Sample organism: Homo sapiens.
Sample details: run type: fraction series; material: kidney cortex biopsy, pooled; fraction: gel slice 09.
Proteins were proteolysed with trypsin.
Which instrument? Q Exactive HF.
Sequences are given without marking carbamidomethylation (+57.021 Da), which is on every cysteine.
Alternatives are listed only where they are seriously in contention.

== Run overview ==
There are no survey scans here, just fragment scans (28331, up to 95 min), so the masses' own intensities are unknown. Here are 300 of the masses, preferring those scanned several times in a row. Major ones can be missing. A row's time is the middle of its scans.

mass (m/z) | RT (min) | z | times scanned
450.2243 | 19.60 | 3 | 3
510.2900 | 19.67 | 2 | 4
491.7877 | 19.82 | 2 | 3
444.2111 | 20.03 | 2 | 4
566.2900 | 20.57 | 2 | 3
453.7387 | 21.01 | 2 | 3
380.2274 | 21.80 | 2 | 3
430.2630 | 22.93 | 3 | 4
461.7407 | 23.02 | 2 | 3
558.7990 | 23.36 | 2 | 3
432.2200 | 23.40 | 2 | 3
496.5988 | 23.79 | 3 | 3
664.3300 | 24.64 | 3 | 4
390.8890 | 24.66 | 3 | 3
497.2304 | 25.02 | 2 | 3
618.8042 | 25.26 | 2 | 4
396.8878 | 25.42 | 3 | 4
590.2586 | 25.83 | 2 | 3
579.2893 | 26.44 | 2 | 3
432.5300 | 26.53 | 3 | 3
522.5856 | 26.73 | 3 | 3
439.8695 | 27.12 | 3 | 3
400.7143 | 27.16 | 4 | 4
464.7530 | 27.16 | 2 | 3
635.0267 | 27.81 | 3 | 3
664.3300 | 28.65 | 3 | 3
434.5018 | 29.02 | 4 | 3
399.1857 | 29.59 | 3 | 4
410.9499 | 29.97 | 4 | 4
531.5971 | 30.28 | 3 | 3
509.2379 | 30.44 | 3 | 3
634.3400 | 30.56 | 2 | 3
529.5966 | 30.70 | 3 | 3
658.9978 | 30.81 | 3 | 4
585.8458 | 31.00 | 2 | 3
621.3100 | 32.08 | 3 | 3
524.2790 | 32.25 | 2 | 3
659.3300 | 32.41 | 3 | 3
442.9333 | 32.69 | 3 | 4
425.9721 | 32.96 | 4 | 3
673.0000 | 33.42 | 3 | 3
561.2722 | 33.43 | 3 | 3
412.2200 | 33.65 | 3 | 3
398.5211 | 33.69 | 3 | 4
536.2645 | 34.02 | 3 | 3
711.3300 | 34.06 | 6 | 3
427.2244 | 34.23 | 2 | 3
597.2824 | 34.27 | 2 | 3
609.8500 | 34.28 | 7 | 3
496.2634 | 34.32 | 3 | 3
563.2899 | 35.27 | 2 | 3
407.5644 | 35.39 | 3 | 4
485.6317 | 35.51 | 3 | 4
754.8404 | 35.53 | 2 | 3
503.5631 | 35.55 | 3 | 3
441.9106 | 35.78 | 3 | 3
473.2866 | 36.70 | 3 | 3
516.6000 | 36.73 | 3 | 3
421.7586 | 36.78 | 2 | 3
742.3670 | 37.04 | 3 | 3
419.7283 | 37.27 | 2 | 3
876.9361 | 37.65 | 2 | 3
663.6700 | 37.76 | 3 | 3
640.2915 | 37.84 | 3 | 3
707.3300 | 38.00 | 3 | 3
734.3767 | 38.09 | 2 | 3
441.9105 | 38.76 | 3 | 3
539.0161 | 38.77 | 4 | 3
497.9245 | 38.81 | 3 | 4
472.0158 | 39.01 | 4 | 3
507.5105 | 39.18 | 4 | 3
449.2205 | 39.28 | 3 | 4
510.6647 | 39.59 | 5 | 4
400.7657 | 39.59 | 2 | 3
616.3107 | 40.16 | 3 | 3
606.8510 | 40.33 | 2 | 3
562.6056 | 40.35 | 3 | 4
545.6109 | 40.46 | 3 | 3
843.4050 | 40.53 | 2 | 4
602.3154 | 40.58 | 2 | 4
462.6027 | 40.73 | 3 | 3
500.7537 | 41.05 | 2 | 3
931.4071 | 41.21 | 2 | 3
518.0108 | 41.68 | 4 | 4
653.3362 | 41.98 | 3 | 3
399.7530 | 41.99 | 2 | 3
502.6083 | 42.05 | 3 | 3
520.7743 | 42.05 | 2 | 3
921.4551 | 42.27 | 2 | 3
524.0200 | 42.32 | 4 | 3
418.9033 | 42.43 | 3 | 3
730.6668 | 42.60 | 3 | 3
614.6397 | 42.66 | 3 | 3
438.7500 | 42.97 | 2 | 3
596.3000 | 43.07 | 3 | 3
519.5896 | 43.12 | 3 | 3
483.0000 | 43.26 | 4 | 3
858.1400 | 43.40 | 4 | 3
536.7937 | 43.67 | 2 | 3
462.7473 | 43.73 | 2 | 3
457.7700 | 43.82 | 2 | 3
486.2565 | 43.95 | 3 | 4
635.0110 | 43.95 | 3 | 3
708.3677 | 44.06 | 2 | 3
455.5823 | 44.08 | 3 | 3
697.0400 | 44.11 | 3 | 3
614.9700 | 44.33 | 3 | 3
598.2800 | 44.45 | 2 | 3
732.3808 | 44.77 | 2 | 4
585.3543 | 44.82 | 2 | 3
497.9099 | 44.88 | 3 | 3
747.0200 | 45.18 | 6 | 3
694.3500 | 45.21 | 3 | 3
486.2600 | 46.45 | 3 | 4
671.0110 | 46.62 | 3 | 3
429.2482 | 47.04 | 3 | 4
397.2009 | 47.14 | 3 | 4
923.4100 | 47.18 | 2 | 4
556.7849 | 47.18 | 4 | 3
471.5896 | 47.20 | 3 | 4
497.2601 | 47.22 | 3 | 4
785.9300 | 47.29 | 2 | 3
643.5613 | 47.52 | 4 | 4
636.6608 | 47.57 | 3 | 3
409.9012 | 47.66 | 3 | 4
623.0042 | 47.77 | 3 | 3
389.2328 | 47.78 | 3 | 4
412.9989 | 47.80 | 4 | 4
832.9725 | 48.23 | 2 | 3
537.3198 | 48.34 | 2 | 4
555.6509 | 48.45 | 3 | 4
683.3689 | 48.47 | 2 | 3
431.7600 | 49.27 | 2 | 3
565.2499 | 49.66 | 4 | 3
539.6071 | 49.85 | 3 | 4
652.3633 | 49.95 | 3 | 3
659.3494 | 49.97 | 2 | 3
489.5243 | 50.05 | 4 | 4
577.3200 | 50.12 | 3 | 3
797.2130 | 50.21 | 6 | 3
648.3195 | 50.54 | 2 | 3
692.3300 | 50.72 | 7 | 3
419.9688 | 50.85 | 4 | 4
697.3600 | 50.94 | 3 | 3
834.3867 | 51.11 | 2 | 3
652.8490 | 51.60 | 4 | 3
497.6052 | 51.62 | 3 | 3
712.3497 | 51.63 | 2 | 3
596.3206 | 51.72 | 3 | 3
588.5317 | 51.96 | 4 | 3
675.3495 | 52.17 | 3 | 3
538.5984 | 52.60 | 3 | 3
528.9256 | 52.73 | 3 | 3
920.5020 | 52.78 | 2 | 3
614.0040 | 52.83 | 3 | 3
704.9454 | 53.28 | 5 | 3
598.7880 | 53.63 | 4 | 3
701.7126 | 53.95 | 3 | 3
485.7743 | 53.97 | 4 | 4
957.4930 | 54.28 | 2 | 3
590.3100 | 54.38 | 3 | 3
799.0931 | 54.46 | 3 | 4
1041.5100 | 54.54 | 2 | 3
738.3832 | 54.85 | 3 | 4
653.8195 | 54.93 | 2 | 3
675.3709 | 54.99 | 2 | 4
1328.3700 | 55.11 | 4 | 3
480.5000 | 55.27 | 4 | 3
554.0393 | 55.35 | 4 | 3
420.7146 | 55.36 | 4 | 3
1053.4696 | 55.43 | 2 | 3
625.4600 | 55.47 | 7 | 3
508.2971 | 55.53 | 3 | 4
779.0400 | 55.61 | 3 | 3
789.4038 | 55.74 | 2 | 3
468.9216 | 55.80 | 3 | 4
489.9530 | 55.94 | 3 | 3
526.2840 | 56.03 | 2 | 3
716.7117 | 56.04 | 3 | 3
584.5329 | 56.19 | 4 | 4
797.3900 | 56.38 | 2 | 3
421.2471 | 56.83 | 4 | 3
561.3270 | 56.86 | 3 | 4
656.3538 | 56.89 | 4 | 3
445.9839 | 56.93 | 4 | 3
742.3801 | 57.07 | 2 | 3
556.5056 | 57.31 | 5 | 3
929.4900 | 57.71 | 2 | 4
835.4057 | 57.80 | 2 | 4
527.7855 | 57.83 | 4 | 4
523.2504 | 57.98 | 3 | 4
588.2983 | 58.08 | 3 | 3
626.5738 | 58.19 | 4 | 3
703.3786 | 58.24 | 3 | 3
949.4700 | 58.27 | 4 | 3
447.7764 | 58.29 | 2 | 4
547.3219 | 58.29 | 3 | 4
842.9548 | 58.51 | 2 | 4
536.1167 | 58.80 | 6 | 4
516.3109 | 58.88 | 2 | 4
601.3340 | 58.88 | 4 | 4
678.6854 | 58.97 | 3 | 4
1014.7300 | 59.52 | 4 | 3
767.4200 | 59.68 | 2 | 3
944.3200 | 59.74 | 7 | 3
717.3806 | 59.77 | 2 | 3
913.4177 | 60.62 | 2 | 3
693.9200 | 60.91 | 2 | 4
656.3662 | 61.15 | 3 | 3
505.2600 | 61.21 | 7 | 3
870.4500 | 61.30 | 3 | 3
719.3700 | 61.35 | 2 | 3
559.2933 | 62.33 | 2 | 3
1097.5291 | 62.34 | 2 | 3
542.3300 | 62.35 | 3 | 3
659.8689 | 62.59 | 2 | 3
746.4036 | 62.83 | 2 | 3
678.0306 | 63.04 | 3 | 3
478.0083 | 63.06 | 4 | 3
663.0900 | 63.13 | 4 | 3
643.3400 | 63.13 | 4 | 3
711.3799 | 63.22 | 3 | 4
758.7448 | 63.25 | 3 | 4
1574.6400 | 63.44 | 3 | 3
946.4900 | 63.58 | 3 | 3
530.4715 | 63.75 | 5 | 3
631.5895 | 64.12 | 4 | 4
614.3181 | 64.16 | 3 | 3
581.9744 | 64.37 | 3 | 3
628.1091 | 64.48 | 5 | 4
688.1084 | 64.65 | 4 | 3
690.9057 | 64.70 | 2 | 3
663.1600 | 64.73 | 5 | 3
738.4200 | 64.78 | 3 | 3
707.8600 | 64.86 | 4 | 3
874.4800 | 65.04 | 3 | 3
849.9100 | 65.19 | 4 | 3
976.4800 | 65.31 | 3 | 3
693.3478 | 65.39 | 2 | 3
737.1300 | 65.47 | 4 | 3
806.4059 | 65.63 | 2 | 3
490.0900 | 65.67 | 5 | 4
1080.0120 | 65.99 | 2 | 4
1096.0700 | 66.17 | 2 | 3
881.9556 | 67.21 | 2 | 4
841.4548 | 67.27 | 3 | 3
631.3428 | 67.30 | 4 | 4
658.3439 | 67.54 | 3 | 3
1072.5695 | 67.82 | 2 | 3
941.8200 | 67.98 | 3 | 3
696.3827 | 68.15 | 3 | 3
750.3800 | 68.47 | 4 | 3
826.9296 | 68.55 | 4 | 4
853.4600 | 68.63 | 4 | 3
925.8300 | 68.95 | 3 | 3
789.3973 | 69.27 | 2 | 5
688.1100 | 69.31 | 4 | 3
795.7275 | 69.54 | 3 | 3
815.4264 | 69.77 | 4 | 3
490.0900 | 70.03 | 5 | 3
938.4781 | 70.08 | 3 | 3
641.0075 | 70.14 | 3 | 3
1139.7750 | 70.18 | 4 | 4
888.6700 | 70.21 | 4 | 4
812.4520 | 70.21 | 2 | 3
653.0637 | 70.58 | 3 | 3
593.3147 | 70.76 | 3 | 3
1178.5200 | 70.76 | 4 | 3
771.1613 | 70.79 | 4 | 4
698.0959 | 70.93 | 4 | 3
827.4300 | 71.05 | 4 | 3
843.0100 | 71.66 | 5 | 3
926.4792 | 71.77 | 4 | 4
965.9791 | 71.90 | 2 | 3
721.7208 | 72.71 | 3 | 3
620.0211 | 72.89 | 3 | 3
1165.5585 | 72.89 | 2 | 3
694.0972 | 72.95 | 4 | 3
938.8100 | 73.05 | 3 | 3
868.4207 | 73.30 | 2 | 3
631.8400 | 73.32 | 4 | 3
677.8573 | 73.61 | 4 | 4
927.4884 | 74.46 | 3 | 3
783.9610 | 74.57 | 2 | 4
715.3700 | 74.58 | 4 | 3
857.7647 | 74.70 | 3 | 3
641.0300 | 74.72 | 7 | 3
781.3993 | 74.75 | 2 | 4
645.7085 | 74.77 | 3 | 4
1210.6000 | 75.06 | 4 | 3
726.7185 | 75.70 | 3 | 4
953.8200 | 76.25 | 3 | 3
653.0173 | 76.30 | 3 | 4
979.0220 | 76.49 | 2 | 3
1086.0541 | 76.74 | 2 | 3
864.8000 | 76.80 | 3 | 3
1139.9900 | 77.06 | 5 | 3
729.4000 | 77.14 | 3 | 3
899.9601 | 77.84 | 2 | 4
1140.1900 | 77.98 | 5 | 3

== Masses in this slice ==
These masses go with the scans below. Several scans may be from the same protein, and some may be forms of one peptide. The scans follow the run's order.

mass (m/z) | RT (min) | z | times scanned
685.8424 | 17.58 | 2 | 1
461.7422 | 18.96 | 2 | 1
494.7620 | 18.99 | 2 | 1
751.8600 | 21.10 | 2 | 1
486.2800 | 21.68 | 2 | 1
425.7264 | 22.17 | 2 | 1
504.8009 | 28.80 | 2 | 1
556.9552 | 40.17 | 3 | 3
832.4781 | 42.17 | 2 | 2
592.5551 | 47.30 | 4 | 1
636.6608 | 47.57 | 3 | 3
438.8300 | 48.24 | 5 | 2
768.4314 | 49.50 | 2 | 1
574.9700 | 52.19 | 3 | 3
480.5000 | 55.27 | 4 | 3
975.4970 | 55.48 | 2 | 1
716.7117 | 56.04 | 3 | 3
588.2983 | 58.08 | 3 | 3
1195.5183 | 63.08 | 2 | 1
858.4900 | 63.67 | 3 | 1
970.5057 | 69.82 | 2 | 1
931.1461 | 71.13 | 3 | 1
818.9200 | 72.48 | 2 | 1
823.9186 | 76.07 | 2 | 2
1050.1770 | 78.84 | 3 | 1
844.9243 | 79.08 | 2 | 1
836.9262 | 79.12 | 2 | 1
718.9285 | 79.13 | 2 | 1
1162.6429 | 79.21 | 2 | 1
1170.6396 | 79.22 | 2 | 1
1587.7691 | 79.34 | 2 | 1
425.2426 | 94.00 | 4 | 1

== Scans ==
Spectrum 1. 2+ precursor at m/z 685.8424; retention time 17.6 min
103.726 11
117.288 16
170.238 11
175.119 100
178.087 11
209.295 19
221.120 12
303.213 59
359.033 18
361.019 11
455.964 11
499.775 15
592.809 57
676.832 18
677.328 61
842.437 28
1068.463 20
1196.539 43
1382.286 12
Peptide: unidentified

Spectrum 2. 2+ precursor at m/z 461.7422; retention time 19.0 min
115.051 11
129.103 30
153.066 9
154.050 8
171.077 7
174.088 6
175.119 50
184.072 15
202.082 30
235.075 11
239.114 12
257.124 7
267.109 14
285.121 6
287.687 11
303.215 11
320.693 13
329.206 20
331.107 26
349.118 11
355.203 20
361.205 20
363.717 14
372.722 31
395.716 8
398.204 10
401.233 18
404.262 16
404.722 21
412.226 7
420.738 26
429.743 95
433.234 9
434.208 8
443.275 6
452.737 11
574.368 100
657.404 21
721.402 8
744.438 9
Peptide: GGSM[+15.9949]LGTKR, probability 99%
Identified fragments:
- 175.119: y1
- 303.215: y2
- 404.262: y3
- 574.368: y5
- 287.687: y5²⁺
- 721.402: y6
- 361.205: y6²⁺
- 404.722: y7²⁺
- 433.234: y8²⁺
- 115.051: b2
- 202.082: b3
- 349.118: b4
- 443.275: y4-H2O
- 657.404: y6-CH4SO
- 329.206: y6-CH4SO²⁺
- 744.438: y7-CH4SO
- 372.722: y7-CH4SO²⁺
- 395.716: y7-H2O²⁺
- 401.233: y8-CH4SO²⁺
- 184.072: b3-H2O
- 285.121: b4-CH4SO
- 331.107: b4-H2O
- 398.204: b5-CH4SO
- 174.088: a3
- 429.743: parent-CH4SO²⁺
- 452.737: parent-H2O²⁺
- 235.075: internal SM[+15.9949]

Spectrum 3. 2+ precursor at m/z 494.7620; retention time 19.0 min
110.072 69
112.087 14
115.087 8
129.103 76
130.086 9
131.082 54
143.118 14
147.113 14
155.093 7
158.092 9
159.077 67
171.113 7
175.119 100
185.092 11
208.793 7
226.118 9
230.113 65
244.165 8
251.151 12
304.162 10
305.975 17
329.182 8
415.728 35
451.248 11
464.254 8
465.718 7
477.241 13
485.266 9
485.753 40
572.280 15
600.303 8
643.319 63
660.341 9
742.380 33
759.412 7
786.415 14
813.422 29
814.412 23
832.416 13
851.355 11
Peptide: SAAVAERER, probability 99%
Identified fragments:
- 175.119: y1
- 304.162: y2
- 660.341: y5
- 759.412: y6
- 415.728: y7²⁺
- 451.248: y8²⁺
- 159.077: b2
- 230.113: b3
- 329.182: b4
- 814.412: b8
- 158.092: y1-NH3
- 572.280: y4-NH3
- 643.319: y5-NH3
- 742.380: y6-NH3
- 813.422: y7-NH3
- 131.082: a2
- 786.415: a8
- 485.753: parent-H2O²⁺
- 143.118: internal AV-CO
- 171.113: internal AV
- 112.087: imm(R-NH3)

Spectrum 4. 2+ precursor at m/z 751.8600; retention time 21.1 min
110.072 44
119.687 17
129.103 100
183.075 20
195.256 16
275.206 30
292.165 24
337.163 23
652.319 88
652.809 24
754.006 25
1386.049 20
Peptide: KYRGMGSLDAM[+15.9949]EK selected as M+1, probability 20% or KYRGM[+15.9949]GSLDAMEK selected as M+1, probability 15%
Too few site-determining ions to place the modification firmly.
Identified fragments (first sequence):
- 292.165: b2
- 129.103: y1-H2O

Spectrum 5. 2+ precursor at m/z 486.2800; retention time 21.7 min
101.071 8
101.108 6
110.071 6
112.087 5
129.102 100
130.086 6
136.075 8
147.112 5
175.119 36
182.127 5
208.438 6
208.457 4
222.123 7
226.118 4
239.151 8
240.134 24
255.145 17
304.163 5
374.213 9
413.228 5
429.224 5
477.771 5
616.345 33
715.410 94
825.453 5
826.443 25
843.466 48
Peptide: KQSSPISPK, probability 90%
Identified fragments:
- 147.112: y1
- 715.410: y7
- 843.466: y8
- 825.453: b8
- 413.228: b8²⁺
- 129.102: y1-H2O
- 130.086: y1-NH3
- 826.443: y8-NH3
- 239.151: b2-H2O
- 240.134: b2-NH3
- 101.108: a1
- 477.771: parent-NH3²⁺
- 101.071: imm(Q)

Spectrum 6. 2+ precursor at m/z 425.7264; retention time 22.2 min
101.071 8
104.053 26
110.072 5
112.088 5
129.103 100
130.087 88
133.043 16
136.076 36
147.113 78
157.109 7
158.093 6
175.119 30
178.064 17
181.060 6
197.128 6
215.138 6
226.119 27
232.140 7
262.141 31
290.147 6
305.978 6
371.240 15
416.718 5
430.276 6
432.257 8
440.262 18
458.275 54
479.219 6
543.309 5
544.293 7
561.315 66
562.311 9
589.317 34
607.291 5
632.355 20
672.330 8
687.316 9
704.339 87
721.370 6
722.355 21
Peptide: RTLSMDK, probability 90%
Identified fragments:
- 147.113: y1
- 262.141: y2
- 371.240: b3
- 458.275: b4
- 589.317: b5
- 704.339: b6
- 129.103: y1-H2O
- 130.087: y1-NH3
- 440.262: b4-H2O
- 687.316: b6-NH3
- 430.276: a4
- 561.315: a5
- 416.718: parent-H2O²⁺
- 197.128: internal TL-H2O
- 215.138: internal TL
- 104.053: imm(M)
- 112.088: imm(R-NH3)

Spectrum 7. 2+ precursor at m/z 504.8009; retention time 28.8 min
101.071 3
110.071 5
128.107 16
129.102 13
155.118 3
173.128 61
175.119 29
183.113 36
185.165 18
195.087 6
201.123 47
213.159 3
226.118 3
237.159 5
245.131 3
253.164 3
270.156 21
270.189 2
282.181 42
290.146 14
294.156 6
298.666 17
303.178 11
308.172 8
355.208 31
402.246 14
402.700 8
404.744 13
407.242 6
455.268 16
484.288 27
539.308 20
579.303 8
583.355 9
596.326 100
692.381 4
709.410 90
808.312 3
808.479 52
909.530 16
Peptide: VTVLGHVQR, probability 99%
Identified fragments:
- 175.119: y1
- 303.178: y2
- 402.246: y3
- 539.308: y4
- 270.156: y4²⁺
- 596.326: y5
- 298.666: y5²⁺
- 709.410: y6
- 355.208: y6²⁺
- 808.479: y7
- 404.744: y7²⁺
- 909.530: y8
- 455.268: y8²⁺
- 201.123: b2
- 579.303: y5-NH3
- 692.381: y6-NH3
- 183.113: b2-H2O
- 282.181: b3-H2O
- 173.128: a2
- 185.165: internal VL-CO
- 195.087: internal GH
- 213.159: internal VL
- 294.156: internal GHV
- 308.172: internal LGH
- 407.242: internal VLGH
- 101.071: imm(Q)
- 110.071: imm(H)

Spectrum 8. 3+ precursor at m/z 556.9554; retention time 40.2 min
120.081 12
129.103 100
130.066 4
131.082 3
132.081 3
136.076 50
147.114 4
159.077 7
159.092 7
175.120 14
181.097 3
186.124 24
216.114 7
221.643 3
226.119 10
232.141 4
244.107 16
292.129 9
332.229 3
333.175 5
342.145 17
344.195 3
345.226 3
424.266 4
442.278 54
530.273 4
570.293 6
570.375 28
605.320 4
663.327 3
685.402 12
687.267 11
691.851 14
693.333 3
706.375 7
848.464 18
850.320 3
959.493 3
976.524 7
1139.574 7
Peptide: TGKGWYQYDKPLGR, probability 99%
Identified fragments:
- 175.120: y1
- 232.141: y2
- 345.226: y3
- 442.278: y4
- 221.643: y4²⁺
- 570.375: y5
- 685.402: y6
- 848.464: y7
- 976.524: y8
- 1139.574: y9
- 570.293: y9²⁺
- 663.327: y10²⁺
- 691.851: y11²⁺
- 159.077: b2
- 344.195: b4
- 530.273: b5
- 693.333: b6
- 424.266: y4-H2O
- 959.493: y8-NH3
- 131.082: a2
- 186.124: internal GK
- 216.114: internal GW-CO
- 244.107: internal GW
- 292.129: internal YQ
- 136.076: imm(Y)
- 159.092: imm(W)

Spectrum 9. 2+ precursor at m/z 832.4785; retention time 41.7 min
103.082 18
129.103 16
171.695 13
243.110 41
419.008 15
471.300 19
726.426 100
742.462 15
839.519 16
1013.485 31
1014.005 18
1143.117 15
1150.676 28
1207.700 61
Peptide: GQGLTGPTLLPGTPARK, probability 90%
Identified fragments:
- 471.300: y4
- 726.426: y7
- 839.519: y8
- 1150.676: y11
- 1207.700: y12
- 243.110: b3
- 129.103: y1-H2O

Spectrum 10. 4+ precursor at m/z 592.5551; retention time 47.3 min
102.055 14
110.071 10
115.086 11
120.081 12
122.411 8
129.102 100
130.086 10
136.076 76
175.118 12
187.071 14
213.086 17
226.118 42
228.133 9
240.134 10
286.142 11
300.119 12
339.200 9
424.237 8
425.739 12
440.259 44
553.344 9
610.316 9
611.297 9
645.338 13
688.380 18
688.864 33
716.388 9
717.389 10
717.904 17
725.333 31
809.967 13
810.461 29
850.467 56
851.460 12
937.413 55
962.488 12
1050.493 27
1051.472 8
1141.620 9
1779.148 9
Peptide: YYRQNPDIPQLEPSDYLKK, probability 90%
Identified fragments:
- 850.467: y7
- 425.739: y7²⁺
- 611.297: b4
- 725.333: b5
- 937.413: b7
- 1050.493: b8
- 129.102: y1-H2O
- 130.086: y1-NH3
- 962.488: y8-NH3
- 300.119: internal PSD
- 339.200: internal IPQ
- 102.055: imm(E)
- 136.076: imm(Y)

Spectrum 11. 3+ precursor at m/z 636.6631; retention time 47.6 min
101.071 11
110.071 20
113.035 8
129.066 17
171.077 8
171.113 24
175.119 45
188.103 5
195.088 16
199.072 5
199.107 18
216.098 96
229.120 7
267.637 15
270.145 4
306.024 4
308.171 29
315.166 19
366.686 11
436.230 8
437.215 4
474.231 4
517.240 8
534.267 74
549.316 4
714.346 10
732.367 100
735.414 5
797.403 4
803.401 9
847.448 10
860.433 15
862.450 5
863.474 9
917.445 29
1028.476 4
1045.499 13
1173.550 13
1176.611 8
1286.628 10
Peptide: TNVLGHLQQGGAPTPFDR, probability 99%
Identified fragments:
- 175.119: y1
- 437.215: y3
- 534.267: y4
- 267.637: y4²⁺
- 732.367: y6
- 366.686: y6²⁺
- 803.401: y7
- 860.433: y8
- 917.445: y9
- 1045.499: y10
- 1173.550: y11
- 797.403: y15²⁺
- 216.098: b2
- 315.166: b3
- 735.414: b7
- 863.474: b8
- 1176.611: b12
- 517.240: y4-NH3
- 1028.476: y10-NH3
- 199.072: b2-NH3
- 188.103: a2
- 129.066: internal GA
- 171.113: internal LG
- 195.088: internal GH
- 199.107: internal PT
- 270.145: internal APT
- 308.171: internal LGH
- 436.230: internal GHLQ
- 101.071: imm(Q)
- 110.071: imm(H)

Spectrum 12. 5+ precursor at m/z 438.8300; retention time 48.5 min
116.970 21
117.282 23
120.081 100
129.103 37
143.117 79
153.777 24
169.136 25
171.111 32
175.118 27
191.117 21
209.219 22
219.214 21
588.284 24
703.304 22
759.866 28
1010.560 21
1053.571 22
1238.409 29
Peptide: AVAFSPVTELKKDTDFEHR, probability 90%
Identified fragments:
- 175.118: y1
- 588.284: y4
- 703.304: y5
- 759.866: y12²⁺
- 171.111: b2
- 143.117: a2
- 120.081: imm(F)

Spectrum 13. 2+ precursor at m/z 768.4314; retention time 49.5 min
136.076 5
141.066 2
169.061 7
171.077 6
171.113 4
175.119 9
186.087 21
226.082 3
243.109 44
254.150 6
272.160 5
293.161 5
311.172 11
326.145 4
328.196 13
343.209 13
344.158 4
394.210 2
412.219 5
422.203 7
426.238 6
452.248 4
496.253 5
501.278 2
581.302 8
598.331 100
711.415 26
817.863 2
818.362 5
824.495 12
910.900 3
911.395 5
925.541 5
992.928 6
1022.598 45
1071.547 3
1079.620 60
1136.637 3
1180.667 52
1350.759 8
Relative to scan 9, the neutral mass is about 128.09 Da lighter. Recurring here: scan 9's b3. Shifted by that mass: that scan's y4 to 343.209 (y3 here), y7 to 598.331 (y6 here), y8 to 711.415 (y7 here), y11 to 1022.598 (y10 here), y12 to 1079.620 (y11 here).
Peptide: GQGLTGPTLLPGTPAR, probability 99%
Identified fragments:
- 175.119: y1
- 343.209: y3
- 501.278: y5
- 598.331: y6
- 711.415: y7
- 824.495: y8
- 925.541: y9
- 1022.598: y10
- 1079.620: y11
- 1180.667: y12
- 186.087: b2
- 243.109: b3
- 581.302: y6-NH3
- 169.061: b2-NH3
- 226.082: b3-NH3
- 496.253: b6-H2O
- 171.113: internal GL
- 254.150: internal GLT-H2O
- 272.160: internal GLT

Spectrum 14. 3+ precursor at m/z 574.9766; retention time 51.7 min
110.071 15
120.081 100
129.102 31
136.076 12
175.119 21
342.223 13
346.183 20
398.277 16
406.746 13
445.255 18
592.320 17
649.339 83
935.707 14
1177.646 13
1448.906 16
Peptide: KIGVVVGNCFGFVGNR, probability 90%
Identified fragments:
- 175.119: y1
- 346.183: y3
- 445.255: y4
- 592.320: y5
- 649.339: y6
- 398.277: b4
- 120.081: imm(F)

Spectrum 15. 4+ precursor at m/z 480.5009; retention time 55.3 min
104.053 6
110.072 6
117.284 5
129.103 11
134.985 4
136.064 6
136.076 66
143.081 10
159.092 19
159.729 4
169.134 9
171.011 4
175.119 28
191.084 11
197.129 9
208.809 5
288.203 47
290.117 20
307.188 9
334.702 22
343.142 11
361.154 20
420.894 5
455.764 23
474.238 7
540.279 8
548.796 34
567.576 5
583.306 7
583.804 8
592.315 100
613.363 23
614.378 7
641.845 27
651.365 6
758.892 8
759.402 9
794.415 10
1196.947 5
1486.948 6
Peptide: ISMAAYVSGELEHVTRR, probability 99%
Identified fragments:
- 175.119: y1
- 334.702: y5²⁺
- 455.764: y7²⁺
- 548.796: y9²⁺
- 592.315: y10²⁺
- 641.845: y11²⁺
- 758.892: y13²⁺
- 794.415: y14²⁺
- 474.238: b5
- 651.365: y5-NH3
- 540.279: y9-NH3²⁺
- 583.306: y10-H2O²⁺
- 583.804: y10-NH3²⁺
- 143.081: internal AA
- 290.117: internal SMA
- 361.154: internal SMAA
- 104.053: imm(M)
- 110.072: imm(H)
- 136.076: imm(Y)

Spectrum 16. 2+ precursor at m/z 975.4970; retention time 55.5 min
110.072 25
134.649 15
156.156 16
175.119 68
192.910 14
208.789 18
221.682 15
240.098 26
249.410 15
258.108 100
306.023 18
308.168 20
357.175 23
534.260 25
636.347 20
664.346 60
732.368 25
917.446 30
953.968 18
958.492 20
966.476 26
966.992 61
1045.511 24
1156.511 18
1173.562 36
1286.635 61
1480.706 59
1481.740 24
Against scan 11, this peptide measures about 42.01 Da heavier. The peaks in common include that scan's y1, y4, y6, y9, y10 and y11. Shifted by that mass: scan 11's b2 to 258.108, b3 to 357.175.
Peptide: [+42.0106]-TNVLGHLQQGGAPTPFDR, probability 85%
Identified fragments:
- 175.119: y1
- 534.260: y4
- 732.368: y6
- 917.446: y9
- 1045.511: y10
- 1173.562: y11
- 1286.635: y12
- 1480.706: y14
- 258.108: b2
- 357.175: b3
- 664.346: b6
- 240.098: b2-H2O
- 636.347: a6
- 966.476: parent-H2O²⁺
- 966.992: parent-NH3²⁺
- 110.072: imm(H)

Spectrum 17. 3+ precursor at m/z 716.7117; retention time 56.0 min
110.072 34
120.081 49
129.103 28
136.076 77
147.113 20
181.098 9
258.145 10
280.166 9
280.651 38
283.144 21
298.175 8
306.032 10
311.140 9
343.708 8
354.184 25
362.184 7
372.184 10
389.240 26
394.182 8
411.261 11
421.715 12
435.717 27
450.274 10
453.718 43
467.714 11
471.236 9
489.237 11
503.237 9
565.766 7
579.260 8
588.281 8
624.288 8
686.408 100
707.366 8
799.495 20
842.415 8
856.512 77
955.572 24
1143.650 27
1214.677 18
Peptide: HKGGPM[+15.9949]FYASTVGLPTVLEK, probability 90%
Identified fragments:
- 147.113: y1
- 389.240: y3
- 686.408: y6
- 343.708: y6²⁺
- 799.495: y7
- 856.512: y8
- 955.572: y9
- 1143.650: y11
- 1214.677: y12
- 624.288: b6
- 467.714: b8²⁺
- 503.237: b9²⁺
- 129.103: y1-H2O
- 258.145: y2-H2O
- 707.366: b7-CH4SO
- 280.166: internal PTV-H2O
- 283.144: internal FY-CO
- 298.175: internal PTV
- 311.140: internal FY
- 411.261: internal LPTV
- 110.072: imm(H)
- 120.081: imm(F)
- 136.076: imm(Y)

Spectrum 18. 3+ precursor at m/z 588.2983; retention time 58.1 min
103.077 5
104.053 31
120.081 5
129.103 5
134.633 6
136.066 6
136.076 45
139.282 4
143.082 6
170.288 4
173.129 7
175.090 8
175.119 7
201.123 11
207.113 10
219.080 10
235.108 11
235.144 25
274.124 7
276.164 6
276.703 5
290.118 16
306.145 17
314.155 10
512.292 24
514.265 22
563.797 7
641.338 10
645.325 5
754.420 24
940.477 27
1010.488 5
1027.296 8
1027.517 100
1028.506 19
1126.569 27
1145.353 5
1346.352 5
Compared with scan 15, the neutral mass is about 156.10 Da lighter. Recurring here: scan 15's y1. Shifted by that mass, divided by the ion's charge: scan 15's y10²⁺ to 514.265 (y9²⁺ here), y11²⁺ to 563.797 (y10²⁺ here).
Peptide: ISMAAYVSGELEHVTR, probability 99%
Identified fragments:
- 175.119: y1
- 276.164: y2
- 512.292: y4
- 641.338: y5
- 754.420: y6
- 940.477: y8
- 1027.517: y9
- 514.265: y9²⁺
- 1126.569: y10
- 563.797: y10²⁺
- 645.325: y11²⁺
- 201.123: b2
- 1010.488: y9-NH3
- 314.155: b3-H2O
- 173.129: a2
- 143.082: internal AA
- 207.113: internal AY-CO
- 219.080: internal SM
- 235.108: internal AY
- 274.124: internal MAA
- 290.118: internal SMA
- 306.145: internal AAY
- 104.053: imm(M)
- 136.076: imm(Y)

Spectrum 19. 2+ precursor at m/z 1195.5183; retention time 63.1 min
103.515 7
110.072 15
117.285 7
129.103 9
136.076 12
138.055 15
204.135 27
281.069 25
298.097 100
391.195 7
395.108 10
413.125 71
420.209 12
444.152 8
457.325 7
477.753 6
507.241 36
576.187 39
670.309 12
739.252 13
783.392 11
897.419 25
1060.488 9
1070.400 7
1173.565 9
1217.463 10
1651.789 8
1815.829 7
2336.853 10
Peptide: CHDYYTTEFLYNLYSSEGK, probability 99%
Identified fragments:
- 204.135: y2
- 420.209: y4
- 507.241: y5
- 670.309: y6
- 783.392: y7
- 1060.488: y9
- 1173.565: y10
- 1651.789: y14
- 298.097: b2
- 413.125: b3
- 576.187: b4
- 739.252: b5
- 1070.400: b8
- 1217.463: b9
- 129.103: y1-H2O
- 395.108: b3-H2O
- 110.072: imm(H)
- 136.076: imm(Y)

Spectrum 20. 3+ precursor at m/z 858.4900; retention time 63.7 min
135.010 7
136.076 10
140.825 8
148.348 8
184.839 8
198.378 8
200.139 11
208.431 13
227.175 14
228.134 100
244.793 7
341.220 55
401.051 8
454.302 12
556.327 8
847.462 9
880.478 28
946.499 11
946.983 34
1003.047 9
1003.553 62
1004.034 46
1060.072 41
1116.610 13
Peptide: LNIIIIAEGAIDRN[+0.9840]GKPISSSYVK selected as M+1, probability 60%
Identified fragments:
- 880.478: y8
- 946.983: y18²⁺
- 1060.072: y20²⁺
- 1116.610: y21²⁺
- 228.134: b2
- 341.220: b3
- 454.302: b4
- 200.139: a2
- 227.175: internal II
- 136.076: imm(Y)

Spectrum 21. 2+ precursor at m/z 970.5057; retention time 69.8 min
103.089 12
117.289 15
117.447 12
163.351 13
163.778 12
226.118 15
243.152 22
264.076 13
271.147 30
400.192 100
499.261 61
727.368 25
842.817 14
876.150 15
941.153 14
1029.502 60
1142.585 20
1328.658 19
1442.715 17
Peptide: [+26.0157]-IMEVIDAITTTAQSHQR, probability 40%
Identified fragments:
- 1029.502: y9
- 1142.585: y10
- 1328.658: y12
- 271.147: b2
- 400.192: b3
- 499.261: b4
- 727.368: b6
- 243.152: a2

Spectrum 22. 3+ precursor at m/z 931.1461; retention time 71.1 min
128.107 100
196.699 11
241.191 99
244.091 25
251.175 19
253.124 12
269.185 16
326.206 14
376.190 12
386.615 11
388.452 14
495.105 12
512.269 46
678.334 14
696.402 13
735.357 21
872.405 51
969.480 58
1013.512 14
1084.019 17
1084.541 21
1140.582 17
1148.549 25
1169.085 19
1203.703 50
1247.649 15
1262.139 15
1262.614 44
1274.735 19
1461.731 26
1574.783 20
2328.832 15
Peptide: [+42.0106]-ILGEGIAASPEHIDVVYLHGYGWPR, probability 90%
Identified fragments:
- 678.334: y5
- 735.357: y6
- 872.405: y7
- 1148.549: y9
- 1247.649: y10
- 1461.731: y12
- 1574.783: y13
- 969.480: y16²⁺
- 1084.019: y19²⁺
- 1140.582: y20²⁺
- 1169.085: y21²⁺
- 1262.139: y23²⁺
- 269.185: b2
- 326.206: b3
- 512.269: b5
- 696.402: b7
- 251.175: b2-H2O
- 128.107: a1
- 241.191: a2
- 244.091: internal GEG

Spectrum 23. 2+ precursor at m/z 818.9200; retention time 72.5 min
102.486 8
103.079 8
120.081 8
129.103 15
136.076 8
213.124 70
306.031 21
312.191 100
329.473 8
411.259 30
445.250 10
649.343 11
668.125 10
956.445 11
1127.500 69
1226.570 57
Relative to scan 14, the neutral mass is about 86.08 Da lighter. The peaks in common include that scan's y4 and y6. Shifted by that mass: that scan's b4 to 312.191 (b3 here).
Peptide: [+42.0106]-IGVVVGNCFGFVGNR, probability 85%
Identified fragments:
- 445.250: y4
- 649.343: y6
- 956.445: y8
- 1127.500: y10
- 1226.570: y11
- 213.124: b2
- 312.191: b3
- 411.259: b4
- 120.081: imm(F)

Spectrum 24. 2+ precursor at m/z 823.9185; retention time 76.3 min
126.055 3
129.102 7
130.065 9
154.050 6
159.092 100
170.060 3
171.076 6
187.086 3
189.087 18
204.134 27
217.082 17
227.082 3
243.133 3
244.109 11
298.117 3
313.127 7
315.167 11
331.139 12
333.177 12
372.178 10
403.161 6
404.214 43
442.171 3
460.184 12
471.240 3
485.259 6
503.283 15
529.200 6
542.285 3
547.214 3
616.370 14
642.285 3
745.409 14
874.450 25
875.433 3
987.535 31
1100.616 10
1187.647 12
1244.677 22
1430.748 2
Peptide: SEWGSLLEELVAEGK, probability 99%
Identified fragments:
- 204.134: y2
- 333.177: y3
- 404.214: y4
- 503.283: y5
- 616.370: y6
- 745.409: y7
- 874.450: y8
- 987.535: y9
- 1100.616: y10
- 1187.647: y11
- 1244.677: y12
- 1430.748: y13
- 217.082: b2
- 403.161: b3
- 460.184: b4
- 547.214: b5
- 129.102: y1-H2O
- 315.167: y3-H2O
- 442.171: b4-H2O
- 529.200: b5-H2O
- 642.285: b6-H2O
- 189.087: a2
- 243.133: internal LE
- 244.109: internal WG
- 313.127: internal WGS-H2O
- 331.139: internal WGS
- 372.178: internal LEE
- 485.259: internal LLEE
- 159.092: imm(W)

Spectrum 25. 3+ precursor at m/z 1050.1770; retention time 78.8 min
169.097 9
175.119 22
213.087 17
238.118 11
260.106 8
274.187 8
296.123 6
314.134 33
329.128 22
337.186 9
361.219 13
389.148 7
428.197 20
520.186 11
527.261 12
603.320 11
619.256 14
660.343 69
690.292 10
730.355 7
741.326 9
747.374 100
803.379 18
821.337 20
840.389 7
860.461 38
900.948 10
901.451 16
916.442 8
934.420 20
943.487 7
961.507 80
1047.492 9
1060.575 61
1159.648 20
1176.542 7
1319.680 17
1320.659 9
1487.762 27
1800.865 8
Peptide: MGMEAVMALLEATPDTPACVVTLSGNQSVR, probability 99%
Identified fragments:
- 175.119: y1
- 274.187: y2
- 361.219: y3
- 603.320: y5
- 660.343: y6
- 747.374: y7
- 860.461: y8
- 961.507: y9
- 1060.575: y10
- 1159.648: y11
- 1319.680: y12
- 1487.762: y14
- 900.948: y17²⁺
- 520.186: b5
- 619.256: b6
- 821.337: b8
- 934.420: b9
- 1047.492: b10
- 1176.542: b11
- 730.355: y7-NH3
- 943.487: y9-H2O
- 169.097: internal PA
- 213.087: internal PD
- 260.106: internal CV
- 296.123: internal TPD-H2O
- 314.134: internal TPD
- 329.128: internal PAC
- 389.148: internal GMEA
- 428.197: internal PACV
- 527.261: internal PACVV
- 901.451: y17²⁺ M+1

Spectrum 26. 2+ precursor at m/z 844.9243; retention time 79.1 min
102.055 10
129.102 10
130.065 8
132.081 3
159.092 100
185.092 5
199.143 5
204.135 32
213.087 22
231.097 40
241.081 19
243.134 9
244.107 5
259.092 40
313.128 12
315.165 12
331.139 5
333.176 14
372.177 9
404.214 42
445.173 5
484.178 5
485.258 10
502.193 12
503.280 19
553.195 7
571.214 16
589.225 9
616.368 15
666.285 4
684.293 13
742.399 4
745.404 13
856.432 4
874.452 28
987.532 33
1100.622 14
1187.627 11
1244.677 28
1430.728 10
Relative to scan 24, the neutral mass is about 42.01 Da heavier. Recurring here: scan 24's y4, y5, y6, y7, y8, y9, y10 and y12. Shifted by that mass: scan 24's b2 to 259.092, b3 to 445.173, b4 to 502.193, b5 to 589.225.
Peptide: [+42.0106]-SEWGSLLEELVAEGK, probability 85%
Identified fragments:
- 204.135: y2
- 333.176: y3
- 404.214: y4
- 503.280: y5
- 616.368: y6
- 745.404: y7
- 874.452: y8
- 987.532: y9
- 1100.622: y10
- 1244.677: y12
- 259.092: b2
- 445.173: b3
- 502.193: b4
- 589.225: b5
- 129.102: y1-H2O
- 315.165: y3-H2O
- 856.432: y8-H2O
- 241.081: b2-H2O
- 484.178: b4-H2O
- 571.214: b5-H2O
- 684.293: b6-H2O
- 102.055: a1
- 231.097: a2
- 243.134: internal LE
- 244.107: internal WG
- 313.128: internal WGS-H2O
- 331.139: internal WGS
- 372.177: internal LEE
- 485.258: internal LLEE
- 159.092: imm(W)

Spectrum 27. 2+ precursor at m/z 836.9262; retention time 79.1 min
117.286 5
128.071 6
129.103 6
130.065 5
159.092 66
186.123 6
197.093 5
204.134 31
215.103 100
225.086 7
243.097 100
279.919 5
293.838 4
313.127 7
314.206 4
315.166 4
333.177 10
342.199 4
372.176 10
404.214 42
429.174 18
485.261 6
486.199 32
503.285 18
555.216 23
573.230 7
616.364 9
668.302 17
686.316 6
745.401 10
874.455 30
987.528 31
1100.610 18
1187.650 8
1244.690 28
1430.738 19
Against scan 24, this peptide measures about 26.02 Da heavier. Recurring here: that scan's y6, y7, y8, y9, y10, y11, y12 and y13. Moved by the same mass: scan 24's b2 to 243.097, b3 to 429.174, b4 to 486.199, b5 to 573.230.
Peptide: [+26.0157]-SEWGSLLEELVAEGK, probability 85%
Identified fragments:
- 204.134: y2
- 333.177: y3
- 404.214: y4
- 503.285: y5
- 616.364: y6
- 745.401: y7
- 874.455: y8
- 987.528: y9
- 1100.610: y10
- 1187.650: y11
- 1244.690: y12
- 1430.738: y13
- 243.097: b2
- 429.174: b3
- 486.199: b4
- 573.230: b5
- 686.316: b6
- 129.103: y1-H2O
- 186.123: y2-H2O
- 315.166: y3-H2O
- 485.261: y9-H2O²⁺
- 225.086: b2-H2O
- 555.216: b5-H2O
- 668.302: b6-H2O
- 215.103: a2
- 314.206: internal SLL
- 372.176: internal LEE
- 159.092: imm(W)

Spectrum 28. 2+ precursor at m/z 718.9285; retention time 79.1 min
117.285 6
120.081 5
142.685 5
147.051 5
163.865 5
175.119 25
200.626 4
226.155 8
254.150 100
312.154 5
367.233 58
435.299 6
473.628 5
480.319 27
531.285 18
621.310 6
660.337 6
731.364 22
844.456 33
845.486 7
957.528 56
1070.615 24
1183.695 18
Peptide: [+26.0157]-LNIIIIAEGAIDR, probability 85%
Identified fragments:
- 175.119: y1
- 531.285: y5
- 660.337: y6
- 731.364: y7
- 844.456: y8
- 957.528: y9
- 1070.615: y10
- 1183.695: y11
- 254.150: b2
- 367.233: b3
- 480.319: b4
- 226.155: a2

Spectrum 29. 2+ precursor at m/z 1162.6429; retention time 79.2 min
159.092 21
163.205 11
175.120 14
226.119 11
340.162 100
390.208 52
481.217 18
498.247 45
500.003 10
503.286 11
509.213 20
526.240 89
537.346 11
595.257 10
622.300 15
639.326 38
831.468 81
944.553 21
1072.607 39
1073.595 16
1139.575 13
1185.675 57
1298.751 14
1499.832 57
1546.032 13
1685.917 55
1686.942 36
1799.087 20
Peptide: [+26.0157]-QANWLSVSNIIQLGGTIIGSAR, probability 90%
Identified fragments:
- 175.120: y1
- 390.208: y4
- 503.286: y5
- 831.468: y9
- 944.553: y10
- 1072.607: y11
- 1185.675: y12
- 1499.832: y15
- 226.119: b2
- 340.162: b3
- 526.240: b4
- 639.326: b5
- 1139.575: b10
- 509.213: b4-NH3
- 622.300: b5-NH3
- 498.247: a4
- 159.092: imm(W)

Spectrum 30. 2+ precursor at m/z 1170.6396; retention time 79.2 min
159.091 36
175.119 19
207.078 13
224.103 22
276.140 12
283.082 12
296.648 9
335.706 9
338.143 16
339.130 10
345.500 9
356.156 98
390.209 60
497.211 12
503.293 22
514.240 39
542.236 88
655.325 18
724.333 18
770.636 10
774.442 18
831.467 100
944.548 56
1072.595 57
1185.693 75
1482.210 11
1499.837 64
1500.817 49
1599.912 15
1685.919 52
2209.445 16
Relative to scan 29, this peptide measures about 15.99 Da heavier. The peaks in common include that scan's y1, y4, y5, y9, y10, y12 and y15. Moved by the same mass: that scan's b3 to 356.156, b4 to 542.236, b5 to 655.325.
Peptide: [+42.0106]-QANWLSVSNIIQLGGTIIGSAR, probability 90%
Identified fragments:
- 175.119: y1
- 390.209: y4
- 503.293: y5
- 774.442: y8
- 831.467: y9
- 944.548: y10
- 1185.693: y12
- 1499.837: y15
- 356.156: b3
- 542.236: b4
- 655.325: b5
- 224.103: b2-H2O
- 338.143: b3-H2O
- 339.130: b3-NH3
- 724.333: b6-H2O
- 514.240: a4
- 159.091: imm(W)

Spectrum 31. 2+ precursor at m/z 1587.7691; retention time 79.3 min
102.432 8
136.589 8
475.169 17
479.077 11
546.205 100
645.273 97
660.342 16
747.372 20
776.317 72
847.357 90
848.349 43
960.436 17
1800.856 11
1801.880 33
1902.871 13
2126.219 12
Peptide: [+26.0157]-MGMEAVMALLEATPDTPACVVTLSGNQSVR, probability 40%
Identified fragments:
- 660.342: y6
- 747.372: y7
- 475.169: b4
- 546.205: b5
- 645.273: b6
- 776.317: b7
- 847.357: b8
- 960.436: b9

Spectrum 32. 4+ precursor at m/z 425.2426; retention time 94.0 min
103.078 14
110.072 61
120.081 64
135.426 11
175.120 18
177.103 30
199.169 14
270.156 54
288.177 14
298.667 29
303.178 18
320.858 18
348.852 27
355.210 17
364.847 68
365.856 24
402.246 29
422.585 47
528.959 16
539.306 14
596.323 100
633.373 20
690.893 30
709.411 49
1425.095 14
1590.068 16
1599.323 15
Against scan 7, the neutral mass is about 689.35 Da heavier. Recurring here: scan 7's y2, y3, y4, y4²⁺, y5, y5²⁺, y6 and y6²⁺.
Peptide: LGFDTRVTVLGHVQR, probability 99%
Identified fragments:
- 175.120: y1
- 303.178: y2
- 402.246: y3
- 539.306: y4
- 270.156: y4²⁺
- 596.323: y5
- 298.667: y5²⁺
- 709.411: y6
- 355.210: y6²⁺
- 633.373: y11²⁺
- 422.585: y11³⁺
- 690.893: y12²⁺
- 528.959: y14³⁺
- 110.072: imm(H)
- 120.081: imm(F)

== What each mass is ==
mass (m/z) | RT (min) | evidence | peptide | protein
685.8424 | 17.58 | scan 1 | unassigned | -
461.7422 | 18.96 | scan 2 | GGSM[+15.9949]LGTKR | PFKL
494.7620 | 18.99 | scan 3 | SAAVAERER | TRIM47
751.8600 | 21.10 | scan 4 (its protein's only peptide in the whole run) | KYRGMGSLDAM[+15.9949]EK selected as M+1 (only a guess) | IMPDH1, if the peptide is right (rests on one peptide)
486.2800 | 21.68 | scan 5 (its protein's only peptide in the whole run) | KQSSPISPK | THSD1 (rests on one peptide)
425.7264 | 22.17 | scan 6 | RTLSMDK | PFKL
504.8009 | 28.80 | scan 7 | VTVLGHVQR | PFKL (or a close relative)
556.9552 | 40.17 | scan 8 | TGKGWYQYDKPLGR | EHHADH
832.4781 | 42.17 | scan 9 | GQGLTGPTLLPGTPARK | EHHADH
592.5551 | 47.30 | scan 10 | YYRQNPDIPQLEPSDYLKK | EHHADH
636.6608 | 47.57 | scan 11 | TNVLGHLQQGGAPTPFDR | PFKL
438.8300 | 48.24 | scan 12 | AVAFSPVTELKKDTDFEHR | PFKL
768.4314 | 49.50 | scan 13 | GQGLTGPTLLPGTPAR | EHHADH
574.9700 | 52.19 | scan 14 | KIGVVVGNCFGFVGNR | EHHADH
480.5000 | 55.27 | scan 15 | ISMAAYVSGELEHVTRR | PFKL
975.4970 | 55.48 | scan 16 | [+42.0106]-TNVLGHLQQGGAPTPFDR | PFKL
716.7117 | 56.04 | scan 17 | HKGGPM[+15.9949]FYASTVGLPTVLEK | EHHADH
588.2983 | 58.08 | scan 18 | ISMAAYVSGELEHVTR | PFKL
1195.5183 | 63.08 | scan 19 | CHDYYTTEFLYNLYSSEGK | PFKL
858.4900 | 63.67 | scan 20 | LNIIIIAEGAIDRN[+0.9840]GKPISSSYVK selected as M+1 (uncertain) | PFKL, if the peptide is right
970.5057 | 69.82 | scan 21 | [+26.0157]-IMEVIDAITTTAQSHQR (only a guess) | PFKL, if the peptide is right
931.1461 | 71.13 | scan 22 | [+42.0106]-ILGEGIAASPEHIDVVYLHGYGWPR | EHHADH
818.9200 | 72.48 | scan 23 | [+42.0106]-IGVVVGNCFGFVGNR | EHHADH
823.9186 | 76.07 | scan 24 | SEWGSLLEELVAEGK | PFKL
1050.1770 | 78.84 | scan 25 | MGMEAVMALLEATPDTPACVVTLSGNQSVR | PFKL
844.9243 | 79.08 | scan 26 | [+42.0106]-SEWGSLLEELVAEGK | PFKL
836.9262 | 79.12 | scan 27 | [+26.0157]-SEWGSLLEELVAEGK | PFKL
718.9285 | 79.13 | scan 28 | [+26.0157]-LNIIIIAEGAIDR | PFKL
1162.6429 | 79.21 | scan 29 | [+26.0157]-QANWLSVSNIIQLGGTIIGSAR | PFKL
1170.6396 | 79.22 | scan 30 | [+42.0106]-QANWLSVSNIIQLGGTIIGSAR | PFKL
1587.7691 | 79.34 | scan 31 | [+26.0157]-MGMEAVMALLEATPDTPACVVTLSGNQSVR (only a guess) | PFKL, if the peptide is right
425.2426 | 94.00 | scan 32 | LGFDTRVTVLGHVQR | PFKL

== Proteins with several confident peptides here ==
- Scans 2, 6, 7, 11, 12, 15, 16, 18, 19, 24, 25, 26, 27, 28, 29, 30 and 32: 13 peptides of ATP-dependent 6-phosphofructokinase, liver type (PFKL, P17858). These scans cover residues 67-88, 130-144, 257-269, 287-301, 316-345, 462-470, 630-648, 655-672, 716-734 and 756-778 of its 780 residues. 1 of the peptides could also come from a close relative. Scans 20, 21 and 31 may belong here too.
- Scans 8, 9, 10, 13, 14, 17, 22 and 23: 8 peptides of Peroxisomal bifunctional enzyme (EHHADH, Q08426). These scans cover residues 468-483, 536-552, 575-588, 634-678 and 682-700 of its 723 residues.